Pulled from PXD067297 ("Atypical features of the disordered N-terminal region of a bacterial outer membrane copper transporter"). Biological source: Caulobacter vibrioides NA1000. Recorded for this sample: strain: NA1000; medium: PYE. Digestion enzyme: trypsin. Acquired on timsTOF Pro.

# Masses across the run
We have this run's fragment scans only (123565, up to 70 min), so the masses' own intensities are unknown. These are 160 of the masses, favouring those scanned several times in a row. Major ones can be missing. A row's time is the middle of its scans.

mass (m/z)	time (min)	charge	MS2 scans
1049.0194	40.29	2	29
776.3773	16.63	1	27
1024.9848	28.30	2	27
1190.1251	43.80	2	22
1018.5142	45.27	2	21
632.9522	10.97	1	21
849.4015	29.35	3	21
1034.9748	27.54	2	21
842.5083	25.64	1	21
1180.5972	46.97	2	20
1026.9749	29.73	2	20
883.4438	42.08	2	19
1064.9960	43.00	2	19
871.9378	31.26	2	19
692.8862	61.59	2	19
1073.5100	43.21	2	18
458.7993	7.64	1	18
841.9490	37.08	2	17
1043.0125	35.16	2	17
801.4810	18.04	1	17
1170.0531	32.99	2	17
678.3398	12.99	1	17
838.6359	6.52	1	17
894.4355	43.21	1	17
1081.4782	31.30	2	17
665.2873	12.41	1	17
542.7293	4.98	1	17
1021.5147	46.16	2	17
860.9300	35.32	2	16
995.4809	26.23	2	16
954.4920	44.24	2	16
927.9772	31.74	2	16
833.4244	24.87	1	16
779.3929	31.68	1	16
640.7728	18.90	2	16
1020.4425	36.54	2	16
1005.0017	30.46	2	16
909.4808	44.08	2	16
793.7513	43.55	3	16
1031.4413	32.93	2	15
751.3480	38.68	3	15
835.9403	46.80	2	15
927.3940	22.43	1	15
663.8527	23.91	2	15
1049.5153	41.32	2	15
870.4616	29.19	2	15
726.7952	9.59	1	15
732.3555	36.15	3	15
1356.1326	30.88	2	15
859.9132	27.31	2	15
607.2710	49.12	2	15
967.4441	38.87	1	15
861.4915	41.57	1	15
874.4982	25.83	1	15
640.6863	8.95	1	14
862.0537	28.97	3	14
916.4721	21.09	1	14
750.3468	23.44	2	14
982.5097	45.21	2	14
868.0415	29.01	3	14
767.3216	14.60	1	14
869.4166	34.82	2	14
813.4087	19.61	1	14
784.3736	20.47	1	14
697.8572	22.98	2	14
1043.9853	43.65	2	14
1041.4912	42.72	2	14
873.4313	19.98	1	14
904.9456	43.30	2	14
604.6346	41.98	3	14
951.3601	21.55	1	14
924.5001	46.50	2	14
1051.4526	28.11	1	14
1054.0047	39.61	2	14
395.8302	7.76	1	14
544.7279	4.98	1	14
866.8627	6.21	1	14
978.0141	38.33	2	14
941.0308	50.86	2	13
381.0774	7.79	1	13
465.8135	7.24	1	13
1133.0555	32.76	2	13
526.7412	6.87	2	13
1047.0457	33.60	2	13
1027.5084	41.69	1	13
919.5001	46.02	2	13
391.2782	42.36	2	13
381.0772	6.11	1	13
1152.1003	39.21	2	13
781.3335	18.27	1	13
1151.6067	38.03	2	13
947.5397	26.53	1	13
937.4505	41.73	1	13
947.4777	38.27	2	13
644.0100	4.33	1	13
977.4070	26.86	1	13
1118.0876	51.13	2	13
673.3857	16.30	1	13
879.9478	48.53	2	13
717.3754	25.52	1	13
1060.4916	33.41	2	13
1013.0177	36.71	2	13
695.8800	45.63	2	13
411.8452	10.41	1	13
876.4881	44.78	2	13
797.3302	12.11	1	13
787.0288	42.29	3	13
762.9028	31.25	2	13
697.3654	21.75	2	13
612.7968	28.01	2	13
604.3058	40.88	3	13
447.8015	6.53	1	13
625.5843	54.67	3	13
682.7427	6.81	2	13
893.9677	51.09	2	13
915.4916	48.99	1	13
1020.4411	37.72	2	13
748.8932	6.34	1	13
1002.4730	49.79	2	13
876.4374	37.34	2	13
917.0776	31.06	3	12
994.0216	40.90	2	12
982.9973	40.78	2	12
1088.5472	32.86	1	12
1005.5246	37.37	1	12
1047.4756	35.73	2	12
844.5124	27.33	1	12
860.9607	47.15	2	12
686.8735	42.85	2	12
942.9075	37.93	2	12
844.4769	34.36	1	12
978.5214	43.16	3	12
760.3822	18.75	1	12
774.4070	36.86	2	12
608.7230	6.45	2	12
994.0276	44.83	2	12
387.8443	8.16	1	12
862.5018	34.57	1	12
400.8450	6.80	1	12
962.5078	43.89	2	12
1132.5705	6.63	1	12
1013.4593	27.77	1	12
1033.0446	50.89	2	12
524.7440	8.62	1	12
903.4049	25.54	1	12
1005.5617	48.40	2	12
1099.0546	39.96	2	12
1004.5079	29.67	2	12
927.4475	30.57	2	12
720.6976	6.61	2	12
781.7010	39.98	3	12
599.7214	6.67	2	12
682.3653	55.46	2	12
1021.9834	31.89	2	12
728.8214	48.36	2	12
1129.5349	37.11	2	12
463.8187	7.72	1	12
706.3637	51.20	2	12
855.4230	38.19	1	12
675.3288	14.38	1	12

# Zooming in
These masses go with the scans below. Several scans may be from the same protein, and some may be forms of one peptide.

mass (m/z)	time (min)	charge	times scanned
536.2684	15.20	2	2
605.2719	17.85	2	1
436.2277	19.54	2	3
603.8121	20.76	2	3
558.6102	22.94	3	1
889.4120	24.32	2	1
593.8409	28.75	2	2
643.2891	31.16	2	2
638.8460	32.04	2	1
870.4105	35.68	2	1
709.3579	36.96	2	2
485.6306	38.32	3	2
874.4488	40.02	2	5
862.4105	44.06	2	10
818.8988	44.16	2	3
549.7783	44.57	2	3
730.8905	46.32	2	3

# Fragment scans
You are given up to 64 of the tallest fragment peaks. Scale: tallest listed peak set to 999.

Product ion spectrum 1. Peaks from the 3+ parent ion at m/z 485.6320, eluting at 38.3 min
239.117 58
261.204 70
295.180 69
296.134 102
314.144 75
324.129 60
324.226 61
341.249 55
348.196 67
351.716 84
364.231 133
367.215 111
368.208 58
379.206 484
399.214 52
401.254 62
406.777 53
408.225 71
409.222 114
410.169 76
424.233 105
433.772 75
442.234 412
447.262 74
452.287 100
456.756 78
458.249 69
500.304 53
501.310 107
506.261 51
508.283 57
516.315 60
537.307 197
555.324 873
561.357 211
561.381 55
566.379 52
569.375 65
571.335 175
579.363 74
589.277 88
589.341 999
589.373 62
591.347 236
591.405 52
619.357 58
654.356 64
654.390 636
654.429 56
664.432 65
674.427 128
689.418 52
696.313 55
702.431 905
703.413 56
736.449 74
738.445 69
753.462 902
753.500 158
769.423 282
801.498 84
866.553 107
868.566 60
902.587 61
What it could be: {"HLGAPLIVVLGHTK": "fairly confident"}
Protein: carbonic anhydrase (CCNA_03687, A0A0H3CE14)
Ion assignments:
442.234 y4
555.324 y5
654.390 y6
753.462 y7
866.553 y8
433.772 y8^2
379.206 b4
589.341 b6
295.180 b6^2
702.431 b7
351.716 b7^2
801.498 b8
401.254 b8^2
367.215 y3-H2O
424.233 y4-H2O
537.307 y5-H2O
736.449 y7-NH3
458.249 b5-H2O
571.335 b6-H2O
296.134 int GHT
324.226 int PLI
409.222 int LGHT

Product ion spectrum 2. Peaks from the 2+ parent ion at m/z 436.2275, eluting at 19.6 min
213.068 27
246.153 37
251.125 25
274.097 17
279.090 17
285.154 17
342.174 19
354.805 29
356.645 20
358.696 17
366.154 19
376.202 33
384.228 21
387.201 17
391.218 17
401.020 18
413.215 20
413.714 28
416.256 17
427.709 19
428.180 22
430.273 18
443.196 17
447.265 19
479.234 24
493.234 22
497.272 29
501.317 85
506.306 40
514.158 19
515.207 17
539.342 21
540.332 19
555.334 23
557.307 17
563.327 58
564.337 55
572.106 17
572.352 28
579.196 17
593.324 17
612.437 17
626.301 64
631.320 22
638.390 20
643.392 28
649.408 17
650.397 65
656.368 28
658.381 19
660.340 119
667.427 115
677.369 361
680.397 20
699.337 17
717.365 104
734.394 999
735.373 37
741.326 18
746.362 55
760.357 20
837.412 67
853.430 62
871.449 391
What it could be: {"HGNGIFAR": "confident"}
Protein: carbonic anhydrase (CCNA_03687, A0A0H3CE14)
Ion assignments:
246.153 y2
506.306 y4
563.327 y5
677.369 y6
734.394 y7
366.154 b4
479.234 b5
626.301 b6
660.340 y6-NH3
717.365 y7-NH3
871.449 prec
285.154 int NGI
342.174 int GNGI

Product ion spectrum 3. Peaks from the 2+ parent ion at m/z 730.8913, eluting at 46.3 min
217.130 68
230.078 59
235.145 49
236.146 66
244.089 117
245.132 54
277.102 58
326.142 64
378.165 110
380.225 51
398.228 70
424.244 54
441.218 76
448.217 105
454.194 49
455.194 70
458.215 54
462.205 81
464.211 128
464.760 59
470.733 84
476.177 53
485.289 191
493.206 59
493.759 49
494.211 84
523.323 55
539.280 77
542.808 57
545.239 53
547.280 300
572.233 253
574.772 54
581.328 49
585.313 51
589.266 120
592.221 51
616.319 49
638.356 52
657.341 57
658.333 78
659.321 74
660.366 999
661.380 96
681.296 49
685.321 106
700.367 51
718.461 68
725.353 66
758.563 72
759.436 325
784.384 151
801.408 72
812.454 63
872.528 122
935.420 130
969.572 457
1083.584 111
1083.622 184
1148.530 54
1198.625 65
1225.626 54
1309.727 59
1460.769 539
What it could be: {"YVDNPLVIVTDGR": "confident"}
Protein: L-lysine/L-arginine carboxypeptidase (CCNA_02754, A0A0H3CAM5)
Ion assignments:
448.217 y4
547.280 y5
660.366 y6
759.436 y7
380.225 y7^2
872.528 y8
969.572 y9
485.289 y9^2
1083.622 y10
1198.625 y11
378.165 b3
589.266 b5
801.408 b7
245.132 b2-H2O
572.233 b5-NH3
685.321 b6-NH3
784.384 b7-NH3
235.145 a2
1460.769 prec
230.078 int DN

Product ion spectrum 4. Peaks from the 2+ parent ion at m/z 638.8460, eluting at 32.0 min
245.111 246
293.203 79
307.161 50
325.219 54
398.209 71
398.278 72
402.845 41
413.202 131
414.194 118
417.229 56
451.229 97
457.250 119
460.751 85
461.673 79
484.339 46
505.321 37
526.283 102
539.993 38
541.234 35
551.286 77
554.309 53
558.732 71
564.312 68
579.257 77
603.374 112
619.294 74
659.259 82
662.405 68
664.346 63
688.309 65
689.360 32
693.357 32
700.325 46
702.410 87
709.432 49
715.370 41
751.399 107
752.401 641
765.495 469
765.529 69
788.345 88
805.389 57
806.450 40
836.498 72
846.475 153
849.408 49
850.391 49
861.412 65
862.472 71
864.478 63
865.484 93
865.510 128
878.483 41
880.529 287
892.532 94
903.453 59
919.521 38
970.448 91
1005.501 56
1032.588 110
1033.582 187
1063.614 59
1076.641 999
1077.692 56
What it could be: {"LTGAHASLIPAPE": "tentative"}
Protein: Cobalt-zinc-cadmium resistance protein czcC (CCNA_02471, A0A0H3CAK6), if the peptide is right
Ion assignments:
245.111 y2
413.202 y4
526.283 y5
551.286 b6
751.399 b8
864.478 b9
1032.588 b11
846.475 b9-H2O

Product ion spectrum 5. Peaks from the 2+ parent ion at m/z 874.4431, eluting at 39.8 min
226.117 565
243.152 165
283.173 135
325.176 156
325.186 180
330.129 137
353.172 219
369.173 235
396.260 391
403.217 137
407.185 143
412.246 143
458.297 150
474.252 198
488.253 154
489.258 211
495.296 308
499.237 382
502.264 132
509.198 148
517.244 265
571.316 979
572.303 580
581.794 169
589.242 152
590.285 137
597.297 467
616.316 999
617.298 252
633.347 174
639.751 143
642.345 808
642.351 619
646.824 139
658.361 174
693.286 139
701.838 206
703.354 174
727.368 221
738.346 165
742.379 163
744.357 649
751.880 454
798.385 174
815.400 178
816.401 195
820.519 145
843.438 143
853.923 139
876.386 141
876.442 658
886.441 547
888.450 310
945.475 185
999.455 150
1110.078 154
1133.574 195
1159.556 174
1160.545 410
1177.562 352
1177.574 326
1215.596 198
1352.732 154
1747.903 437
What it could be: {"NTVAMVQAAGYAPQVVE": "fairly confident"}
Protein: Arsenate reductase (CCNA_01571, A0A0H3C8A8)
Ion assignments:
474.252 y4
571.316 y5
642.345 y6
517.244 b5
616.316 b6
744.357 b7
815.400 b8
886.441 b9
1177.562 b12
369.173 b4-NH3
499.237 b5-H2O
798.385 b8-NH3
1159.556 b12-H2O
1160.545 b12-NH3
325.186 int PQV

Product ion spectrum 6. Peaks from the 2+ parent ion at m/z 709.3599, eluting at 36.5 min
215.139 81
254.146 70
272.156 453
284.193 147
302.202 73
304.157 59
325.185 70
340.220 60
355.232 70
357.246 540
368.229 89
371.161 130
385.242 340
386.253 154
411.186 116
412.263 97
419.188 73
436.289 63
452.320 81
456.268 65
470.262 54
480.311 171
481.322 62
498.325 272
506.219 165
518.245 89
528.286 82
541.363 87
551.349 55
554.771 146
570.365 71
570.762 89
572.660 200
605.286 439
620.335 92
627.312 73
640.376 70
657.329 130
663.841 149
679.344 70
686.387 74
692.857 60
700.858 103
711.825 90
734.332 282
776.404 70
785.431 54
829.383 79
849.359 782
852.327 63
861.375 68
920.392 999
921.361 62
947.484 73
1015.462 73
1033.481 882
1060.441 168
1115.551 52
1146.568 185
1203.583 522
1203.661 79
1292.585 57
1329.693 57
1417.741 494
What it could be: {"TLGLLADEVSDER": "confident"}
Protein: Arsenate reductase (CCNA_01571, A0A0H3C8A8)
Ion assignments:
304.157 y2
419.188 y3
506.219 y4
605.286 y5
734.332 y6
849.359 y7
920.392 y8
1033.481 y9
1146.568 y10
1203.583 y11
215.139 b2
272.156 b3
385.242 b4
498.325 b5
1015.462 y9-H2O
254.146 b3-H2O
480.311 b5-H2O
551.349 b6-H2O
357.246 a4
700.858 prec-NH3^2
355.232 int GLLA

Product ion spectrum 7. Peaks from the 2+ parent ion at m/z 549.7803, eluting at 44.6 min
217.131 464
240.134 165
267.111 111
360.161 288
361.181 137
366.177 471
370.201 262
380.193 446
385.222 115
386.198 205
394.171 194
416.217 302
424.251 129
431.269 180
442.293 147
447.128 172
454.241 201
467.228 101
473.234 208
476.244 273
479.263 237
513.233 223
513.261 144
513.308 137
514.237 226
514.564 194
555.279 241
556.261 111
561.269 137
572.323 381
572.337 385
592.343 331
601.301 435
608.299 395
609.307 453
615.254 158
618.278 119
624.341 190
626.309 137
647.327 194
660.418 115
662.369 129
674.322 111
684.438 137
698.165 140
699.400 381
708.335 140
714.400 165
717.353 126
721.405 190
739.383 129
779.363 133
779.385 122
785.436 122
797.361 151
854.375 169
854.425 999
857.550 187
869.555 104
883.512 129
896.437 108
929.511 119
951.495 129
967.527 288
What it could be: {"MLDLLHEVE": "confident"}
Protein: Cobalt-zinc-cadmium resistance protein czcC (CCNA_02471, A0A0H3CAK6)
Ion assignments:
513.233 y4
626.309 y5
370.201 y6^2
854.425 y7
967.527 y8
360.161 b3
473.234 b4
951.495 b8
476.244 b8^2
608.299 y5-H2O
366.177 int HEV
380.193 int LHE
479.263 int DLLH

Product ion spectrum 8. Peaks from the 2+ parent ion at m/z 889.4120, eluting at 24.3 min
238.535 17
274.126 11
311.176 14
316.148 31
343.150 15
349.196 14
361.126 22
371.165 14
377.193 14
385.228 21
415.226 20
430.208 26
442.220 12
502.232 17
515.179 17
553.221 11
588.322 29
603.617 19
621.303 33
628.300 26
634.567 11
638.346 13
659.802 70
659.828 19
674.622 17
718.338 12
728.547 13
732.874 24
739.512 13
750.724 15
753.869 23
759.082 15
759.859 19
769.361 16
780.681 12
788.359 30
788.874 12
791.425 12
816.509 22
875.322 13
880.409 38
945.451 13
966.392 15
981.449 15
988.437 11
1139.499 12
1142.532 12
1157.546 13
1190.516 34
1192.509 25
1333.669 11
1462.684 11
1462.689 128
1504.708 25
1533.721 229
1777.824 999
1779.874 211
What it could be: {"AMASVKPMEPDPAHAPE": "leaning"}
Protein: carbonic anhydrase (CCNA_03687, A0A0H3CE14), if the peptide is right
Ion assignments:
316.148 y3
621.303 y6
1190.516 y11
659.802 y12^2
1504.708 y14
274.126 b3
588.322 b6
945.451 b9
1157.546 b11
1462.684 b14
1533.721 b15
343.150 b4-H2O
442.220 b5-H2O
880.409 prec-H2O^2
1777.824 prec
377.193 int PAHA

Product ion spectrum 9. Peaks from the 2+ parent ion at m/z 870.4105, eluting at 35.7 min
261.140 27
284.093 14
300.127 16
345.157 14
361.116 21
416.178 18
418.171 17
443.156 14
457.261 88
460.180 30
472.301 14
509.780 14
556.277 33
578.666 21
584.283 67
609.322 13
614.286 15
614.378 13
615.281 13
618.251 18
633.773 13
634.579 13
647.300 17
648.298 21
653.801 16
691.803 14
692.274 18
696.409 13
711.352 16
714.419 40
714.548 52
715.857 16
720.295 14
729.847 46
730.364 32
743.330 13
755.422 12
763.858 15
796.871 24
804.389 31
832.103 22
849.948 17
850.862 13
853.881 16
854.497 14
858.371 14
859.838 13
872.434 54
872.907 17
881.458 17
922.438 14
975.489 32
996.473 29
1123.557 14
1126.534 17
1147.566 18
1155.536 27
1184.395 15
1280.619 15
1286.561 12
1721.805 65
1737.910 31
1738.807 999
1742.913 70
What it could be: {"VNMDSAFNM[Oxidation]TRPVIE": "fairly confident"}
Protein: Acetoacetyl-CoA reductase (CCNA_00545, A0A0H3C629)
Ion assignments:
261.140 y2
457.261 y4
714.419 y6
975.489 y8
1280.619 y11
763.858 y13^2
345.157 b3
460.180 b4
618.251 b6
796.871 b14^2
696.409 y6-H2O
443.156 b4-NH3
633.773 b11-NH3^2

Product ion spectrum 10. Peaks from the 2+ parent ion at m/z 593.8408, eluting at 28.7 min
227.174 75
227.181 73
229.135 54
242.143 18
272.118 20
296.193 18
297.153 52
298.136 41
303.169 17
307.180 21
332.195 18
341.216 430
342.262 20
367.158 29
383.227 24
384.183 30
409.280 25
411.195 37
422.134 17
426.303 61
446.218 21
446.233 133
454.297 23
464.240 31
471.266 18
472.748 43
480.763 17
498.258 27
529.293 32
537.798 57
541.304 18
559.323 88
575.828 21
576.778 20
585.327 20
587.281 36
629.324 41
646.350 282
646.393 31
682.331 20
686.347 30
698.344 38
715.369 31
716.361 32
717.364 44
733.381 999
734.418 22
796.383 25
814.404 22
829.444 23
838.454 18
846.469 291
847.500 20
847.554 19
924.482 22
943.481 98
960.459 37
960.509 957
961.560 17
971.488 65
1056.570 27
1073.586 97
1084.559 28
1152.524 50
What it could be: {"IINISSINGQK": "confident"}
Protein: Acetoacetyl-CoA reductase (CCNA_00545, A0A0H3C629)
Ion assignments:
332.195 y3
446.233 y4
559.323 y5
646.350 y6
733.381 y7
846.469 y8
960.509 y9
480.763 y9^2
1073.586 y10
227.174 b2
341.216 b3
454.297 b4
629.324 y6-NH3
715.369 y7-H2O
716.361 y7-NH3
829.444 y8-NH3
943.481 y9-NH3
1056.570 y10-NH3
838.454 b8-NH3
426.303 a4
585.327 prec-NH3^2

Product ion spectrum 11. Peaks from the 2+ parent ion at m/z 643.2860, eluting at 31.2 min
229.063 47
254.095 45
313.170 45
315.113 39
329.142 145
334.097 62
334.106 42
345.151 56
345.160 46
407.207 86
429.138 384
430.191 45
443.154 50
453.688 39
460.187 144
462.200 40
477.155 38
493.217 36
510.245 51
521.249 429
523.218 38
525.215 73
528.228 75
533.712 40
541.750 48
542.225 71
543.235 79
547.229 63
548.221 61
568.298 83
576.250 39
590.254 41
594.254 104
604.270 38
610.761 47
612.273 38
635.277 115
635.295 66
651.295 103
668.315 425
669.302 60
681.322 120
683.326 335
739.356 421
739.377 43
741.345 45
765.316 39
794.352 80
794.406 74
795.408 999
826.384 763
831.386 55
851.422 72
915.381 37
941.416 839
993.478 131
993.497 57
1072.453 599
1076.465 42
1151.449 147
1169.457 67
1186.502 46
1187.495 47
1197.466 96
Relative to scan 9, the neutral mass is about 454.25 Da lighter. The peaks in common include scan 9's b3 and b4. Moved by the same mass: that scan's y8 to 521.249 (y4 here), y11 to 826.384 (y7 here).
What it could be: {"VNMDSAFNMTR": "confident"}
Protein: Acetoacetyl-CoA reductase (CCNA_00545, A0A0H3C629)
Ion assignments:
407.207 y3
521.249 y4
668.315 y5
739.356 y6
826.384 y7
941.416 y8
1072.453 y9
1186.502 y10
345.160 b3
460.187 b4
765.316 b7
651.295 y5-NH3
462.200 y8-H2O^2
1169.457 y10-NH3
443.154 b4-NH3
334.106 int MDS

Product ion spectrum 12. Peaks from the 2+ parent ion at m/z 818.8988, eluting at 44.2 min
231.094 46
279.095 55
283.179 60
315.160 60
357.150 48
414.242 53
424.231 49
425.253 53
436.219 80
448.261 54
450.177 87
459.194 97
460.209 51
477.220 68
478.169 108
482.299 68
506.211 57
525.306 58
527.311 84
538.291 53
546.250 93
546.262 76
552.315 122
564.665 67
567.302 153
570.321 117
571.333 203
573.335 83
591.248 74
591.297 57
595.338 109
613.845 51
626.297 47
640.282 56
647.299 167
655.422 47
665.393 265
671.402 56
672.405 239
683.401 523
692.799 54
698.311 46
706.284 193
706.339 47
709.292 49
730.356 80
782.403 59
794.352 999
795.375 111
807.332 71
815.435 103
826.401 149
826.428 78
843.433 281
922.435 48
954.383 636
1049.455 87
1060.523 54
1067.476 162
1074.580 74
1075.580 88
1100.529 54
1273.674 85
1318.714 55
What it could be: {"GVTVNVIC[Carbamidomethyl]PGYIDTE": "fairly confident"}
Protein: Acetoacetyl-CoA reductase (CCNA_00545, A0A0H3C629)
Ion assignments:
477.220 y4
640.282 y5
794.352 y7
954.383 y8
1067.476 y9
570.321 b6
683.401 b7
843.433 b8
1273.674 b12
231.094 y2-H2O
1049.455 y9-H2O
552.315 b6-H2O
665.393 b7-H2O
826.401 b8-NH3
546.250 int PGYID
647.299 int PGYIDT

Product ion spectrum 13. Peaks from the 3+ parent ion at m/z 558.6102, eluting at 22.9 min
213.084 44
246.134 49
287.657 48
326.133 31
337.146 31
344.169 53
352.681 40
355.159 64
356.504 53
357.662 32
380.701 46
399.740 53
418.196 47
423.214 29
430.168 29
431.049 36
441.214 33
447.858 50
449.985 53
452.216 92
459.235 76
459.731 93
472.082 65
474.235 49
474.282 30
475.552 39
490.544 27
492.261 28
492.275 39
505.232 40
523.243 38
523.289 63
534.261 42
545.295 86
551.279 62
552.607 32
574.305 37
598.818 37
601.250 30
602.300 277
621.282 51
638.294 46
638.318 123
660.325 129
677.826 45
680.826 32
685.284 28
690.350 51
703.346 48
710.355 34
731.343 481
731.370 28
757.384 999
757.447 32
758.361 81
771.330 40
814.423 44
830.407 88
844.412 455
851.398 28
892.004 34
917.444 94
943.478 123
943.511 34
What it could be: {"AHAPPQEVSPDEALGR": "fairly confident"}
Protein: carbonic anhydrase (CCNA_03687, A0A0H3CE14)
Ion assignments:
545.295 y5
660.325 y6
757.384 y7
844.412 y8
943.478 y9
474.235 b5
602.300 b6
731.343 b7
830.407 b8
917.444 b9
357.662 b7-NH3^2
574.305 a6
703.346 a7
552.607 prec-H2O^3
213.084 int PD
337.146 int PQE-H2O
355.159 int PQE
551.279 int PPQEV

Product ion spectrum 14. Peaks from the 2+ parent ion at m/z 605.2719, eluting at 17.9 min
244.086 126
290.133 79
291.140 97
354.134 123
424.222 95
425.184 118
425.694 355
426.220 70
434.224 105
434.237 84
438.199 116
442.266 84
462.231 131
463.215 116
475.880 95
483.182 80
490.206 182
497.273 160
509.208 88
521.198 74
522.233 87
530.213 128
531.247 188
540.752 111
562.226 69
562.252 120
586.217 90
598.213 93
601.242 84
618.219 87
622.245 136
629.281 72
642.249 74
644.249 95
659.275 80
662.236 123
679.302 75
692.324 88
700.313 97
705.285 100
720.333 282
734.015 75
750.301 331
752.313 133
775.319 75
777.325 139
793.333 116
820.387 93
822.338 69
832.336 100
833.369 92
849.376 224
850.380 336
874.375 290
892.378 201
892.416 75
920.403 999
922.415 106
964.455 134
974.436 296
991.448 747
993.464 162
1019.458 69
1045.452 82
What it could be: {"VAAGYSGNEAAAE": "tentative"}
Protein: Acetoacetyl-CoA reductase (CCNA_00545, A0A0H3C629), if the peptide is right
Ion assignments:
290.133 y3
490.206 y5
462.231 b5
720.333 b8
849.376 b9
920.403 b10
991.448 b11
644.249 y7-NH3
531.247 b6-H2O
832.336 b9-NH3
974.436 b11-NH3
1045.452 b12-NH3
434.237 a5
892.416 a10

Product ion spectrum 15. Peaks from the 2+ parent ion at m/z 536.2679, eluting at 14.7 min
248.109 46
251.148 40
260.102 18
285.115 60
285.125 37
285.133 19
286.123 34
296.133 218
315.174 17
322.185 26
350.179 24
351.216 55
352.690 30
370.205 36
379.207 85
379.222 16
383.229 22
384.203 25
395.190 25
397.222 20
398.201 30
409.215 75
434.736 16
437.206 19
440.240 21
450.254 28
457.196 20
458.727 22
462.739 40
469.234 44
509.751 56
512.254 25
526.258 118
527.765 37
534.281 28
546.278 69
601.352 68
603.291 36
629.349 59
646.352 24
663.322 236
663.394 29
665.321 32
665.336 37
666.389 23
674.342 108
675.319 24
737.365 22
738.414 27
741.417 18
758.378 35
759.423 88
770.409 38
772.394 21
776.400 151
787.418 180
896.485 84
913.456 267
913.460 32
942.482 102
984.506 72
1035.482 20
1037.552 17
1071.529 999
What it could be: {"SAHLHGALHE": "confident"}
Protein: carbonic anhydrase (CCNA_03687, A0A0H3CE14)
Ion assignments:
285.115 y2
398.201 y3
469.234 y4
526.258 y5
663.322 y6
776.400 y7
913.460 y8
984.506 y9
296.133 b3
409.215 b4
546.278 b5
603.291 b6
674.342 b7
787.418 b8
462.739 b9^2
758.378 y7-H2O
759.423 a8
527.765 prec-NH3^2
1071.529 prec
322.185 int AHL
379.207 int LHGA

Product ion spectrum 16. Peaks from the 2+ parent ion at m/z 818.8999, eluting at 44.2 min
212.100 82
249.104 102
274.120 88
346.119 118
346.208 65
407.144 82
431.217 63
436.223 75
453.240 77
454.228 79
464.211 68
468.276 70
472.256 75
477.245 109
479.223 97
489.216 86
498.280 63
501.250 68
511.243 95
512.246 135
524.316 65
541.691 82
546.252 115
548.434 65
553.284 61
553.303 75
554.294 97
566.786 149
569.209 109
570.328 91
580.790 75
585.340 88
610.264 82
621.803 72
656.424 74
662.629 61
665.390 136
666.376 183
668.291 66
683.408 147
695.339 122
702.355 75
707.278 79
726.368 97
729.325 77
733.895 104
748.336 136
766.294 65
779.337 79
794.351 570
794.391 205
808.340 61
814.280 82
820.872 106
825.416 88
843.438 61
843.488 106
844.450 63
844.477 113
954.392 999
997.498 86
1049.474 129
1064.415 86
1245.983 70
Same precursor as scan 12 and at about the same time. Recurring here: that scan's b6, b7, b8, y7 and y8.
What it could be: {"GVTVNVIC[Carbamidomethyl]PGYIDTE": "leaning"}
Protein: Acetoacetyl-CoA reductase (CCNA_00545, A0A0H3C629), if the peptide is right
Ion assignments:
249.104 y2
794.351 y7
954.392 y8
570.328 b6
683.408 b7
843.438 b8
997.498 b10
346.119 y3-H2O
1049.474 y9-H2O
453.240 b5-H2O
454.228 b5-NH3
553.303 b6-NH3
665.390 b7-H2O
666.376 b7-NH3
825.416 b8-H2O
274.120 int IC[Carbamidomethyl]
546.252 int PGYID

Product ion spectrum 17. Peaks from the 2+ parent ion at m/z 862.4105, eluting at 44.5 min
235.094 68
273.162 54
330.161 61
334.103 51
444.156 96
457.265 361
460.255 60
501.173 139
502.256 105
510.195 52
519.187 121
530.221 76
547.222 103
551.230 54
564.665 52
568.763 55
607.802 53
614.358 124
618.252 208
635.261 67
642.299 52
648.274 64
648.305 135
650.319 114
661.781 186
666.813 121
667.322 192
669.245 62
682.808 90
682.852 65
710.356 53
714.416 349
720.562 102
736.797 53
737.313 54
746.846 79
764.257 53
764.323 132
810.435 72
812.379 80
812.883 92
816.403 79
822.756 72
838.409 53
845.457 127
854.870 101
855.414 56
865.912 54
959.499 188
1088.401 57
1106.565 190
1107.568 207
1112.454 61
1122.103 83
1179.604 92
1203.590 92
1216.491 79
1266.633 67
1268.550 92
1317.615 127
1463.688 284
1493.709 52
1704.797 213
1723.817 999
Relative to scan 9, this peptide measures about 16.00 Da lighter. Shared peaks include that scan's b6, y4 and y6. Shifted by that mass: scan 9's y8 to 959.499.
What it could be: {"VNMDSAFNMTRPVIE": "confident"}
Protein: Acetoacetyl-CoA reductase (CCNA_00545, A0A0H3C629)
Ion assignments:
457.265 y4
714.416 y6
845.457 y7
959.499 y8
1106.565 y9
812.883 y14^2
547.222 b5
618.252 b6
682.808 b12^2
1463.688 b13
746.846 y13-H2O^2
1723.817 prec
1107.568 y9 isotope

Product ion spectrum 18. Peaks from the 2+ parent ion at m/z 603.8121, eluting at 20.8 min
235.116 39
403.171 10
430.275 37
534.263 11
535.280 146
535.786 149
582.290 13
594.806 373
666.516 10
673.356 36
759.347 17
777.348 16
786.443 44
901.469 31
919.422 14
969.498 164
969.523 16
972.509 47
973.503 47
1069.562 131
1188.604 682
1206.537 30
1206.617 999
What it could be: {"HPADLQDAAIR": "confident"}
Protein: carbonic anhydrase (CCNA_03687, A0A0H3CE14)
Ion assignments:
430.275 y4
673.356 y6
786.443 y7
901.469 y8
972.509 y9
1069.562 y10
535.280 y10^2
235.116 b2
534.263 b5
777.348 b7
919.422 b9
403.171 b4-H2O
759.347 b7-H2O
594.806 prec-H2O^2
1206.617 prec
535.786 y10^2 isotope

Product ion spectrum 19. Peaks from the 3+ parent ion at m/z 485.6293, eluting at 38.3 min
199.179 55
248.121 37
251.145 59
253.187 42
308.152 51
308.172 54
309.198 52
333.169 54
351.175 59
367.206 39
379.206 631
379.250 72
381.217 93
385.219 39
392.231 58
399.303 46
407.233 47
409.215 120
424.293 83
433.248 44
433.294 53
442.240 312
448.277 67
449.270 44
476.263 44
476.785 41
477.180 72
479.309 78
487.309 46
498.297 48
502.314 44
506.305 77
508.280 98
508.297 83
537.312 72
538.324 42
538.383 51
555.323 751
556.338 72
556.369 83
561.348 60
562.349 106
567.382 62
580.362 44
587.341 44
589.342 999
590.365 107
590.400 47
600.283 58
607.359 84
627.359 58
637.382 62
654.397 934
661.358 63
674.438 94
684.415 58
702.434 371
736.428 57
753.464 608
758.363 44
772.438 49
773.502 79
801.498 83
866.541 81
The same precursor as scan 1 and at about the same time. The peaks in common include that scan's b6, b7, b8, y4, y5, y6, y7 and y8.
What it could be: {"HLGAPLIVVLGHTK": "confident"}
Protein: carbonic anhydrase (CCNA_03687, A0A0H3CE14)
Ion assignments:
385.219 y3
442.240 y4
555.323 y5
654.397 y6
753.464 y7
866.541 y8
251.145 b2
308.172 b3
379.206 b4
476.263 b5
589.342 b6
702.434 b7
801.498 b8
367.206 y3-H2O
537.312 y5-H2O
736.428 y7-NH3
684.415 b7-H2O
561.348 a6
674.438 a7
773.502 a8
409.215 int LGHT

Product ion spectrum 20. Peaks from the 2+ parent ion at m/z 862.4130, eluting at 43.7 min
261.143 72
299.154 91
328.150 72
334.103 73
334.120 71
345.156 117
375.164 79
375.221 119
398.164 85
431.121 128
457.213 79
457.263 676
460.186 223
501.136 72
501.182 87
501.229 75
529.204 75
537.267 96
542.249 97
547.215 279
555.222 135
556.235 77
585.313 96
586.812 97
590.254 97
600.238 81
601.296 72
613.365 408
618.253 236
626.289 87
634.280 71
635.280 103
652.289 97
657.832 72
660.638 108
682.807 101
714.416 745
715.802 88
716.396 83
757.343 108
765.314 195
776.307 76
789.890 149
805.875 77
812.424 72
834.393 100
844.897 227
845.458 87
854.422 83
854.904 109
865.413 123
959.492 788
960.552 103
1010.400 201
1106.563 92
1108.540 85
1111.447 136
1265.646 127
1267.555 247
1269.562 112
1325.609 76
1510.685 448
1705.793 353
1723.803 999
The same precursor as scan 17. Recurring here: scan 17's b5, b6, b12^2, y4, y6, y7, y8 and y9.
What it could be: {"VNMDSAFNMTRPVIE": "confident"}
Protein: Acetoacetyl-CoA reductase (CCNA_00545, A0A0H3C629)
Ion assignments:
261.143 y2
457.263 y4
613.365 y5
714.416 y6
845.458 y7
959.492 y8
1106.563 y9
1510.685 y13
345.156 b3
460.186 b4
547.215 b5
618.253 b6
765.314 b7
1010.400 b9
1111.447 b10
1267.555 b11
634.280 b11^2
682.807 b12^2
529.204 b5-H2O
600.238 b6-H2O
590.254 a6
1723.803 prec
334.103 int MDS

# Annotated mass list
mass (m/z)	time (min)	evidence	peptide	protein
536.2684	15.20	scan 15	SAHLHGALHE	carbonic anhydrase (A0A0H3CE14)
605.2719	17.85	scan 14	VAAGYSGNEAAAE (uncertain)	Acetoacetyl-CoA reductase (A0A0H3C629), if the peptide is right
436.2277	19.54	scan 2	HGNGIFAR	carbonic anhydrase (A0A0H3CE14)
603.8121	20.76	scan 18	HPADLQDAAIR	carbonic anhydrase (A0A0H3CE14)
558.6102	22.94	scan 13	AHAPPQEVSPDEALGR	carbonic anhydrase (A0A0H3CE14)
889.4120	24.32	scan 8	AMASVKPMEPDPAHAPE (uncertain)	carbonic anhydrase (A0A0H3CE14), if the peptide is right
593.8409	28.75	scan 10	IINISSINGQK	Acetoacetyl-CoA reductase (A0A0H3C629)
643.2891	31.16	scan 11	VNMDSAFNMTR	Acetoacetyl-CoA reductase (A0A0H3C629)
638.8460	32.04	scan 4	LTGAHASLIPAPE (only a guess)	Cobalt-zinc-cadmium resistance protein czcC (A0A0H3CAK6), if the peptide is right
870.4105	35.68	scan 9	VNMDSAFNM[Oxidation]TRPVIE	Acetoacetyl-CoA reductase (A0A0H3C629)
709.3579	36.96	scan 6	TLGLLADEVSDER	Arsenate reductase (A0A0H3C8A8)
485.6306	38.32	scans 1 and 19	HLGAPLIVVLGHTK	carbonic anhydrase (A0A0H3CE14)
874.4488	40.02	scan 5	NTVAMVQAAGYAPQVVE	Arsenate reductase (A0A0H3C8A8)
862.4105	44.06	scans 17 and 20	VNMDSAFNMTRPVIE	Acetoacetyl-CoA reductase (A0A0H3C629)
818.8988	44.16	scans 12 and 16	GVTVNVIC[Carbamidomethyl]PGYIDTE	Acetoacetyl-CoA reductase (A0A0H3C629)
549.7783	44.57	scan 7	MLDLLHEVE	Cobalt-zinc-cadmium resistance protein czcC (A0A0H3CAK6)
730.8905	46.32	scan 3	YVDNPLVIVTDGR	L-lysine/L-arginine carboxypeptidase (A0A0H3CAM5)

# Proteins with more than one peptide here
- Scans 1, 2, 13, 15, 18 and 19: 5 peptides of carbonic anhydrase (CCNA_03687, A0A0H3CE14). These scans cover residues 73-88, 91-98, 169-182, 196-205 and 221-231 of its 275 residues. Scan 8 may belong here too.
- Scans 5 and 6: 2 peptides of Arsenate reductase (CCNA_01571, A0A0H3C8A8). These scans cover residues 21-37 and 72-84 of its 137 residues.
- Scans 9, 10, 11, 12, 17 and 20: 4 peptides of Acetoacetyl-CoA reductase (CCNA_00545, A0A0H3C629). These scans cover residues 105-119, 129-139 and 169-183 of its 240 residues. Scans 14 and 16 may belong here too.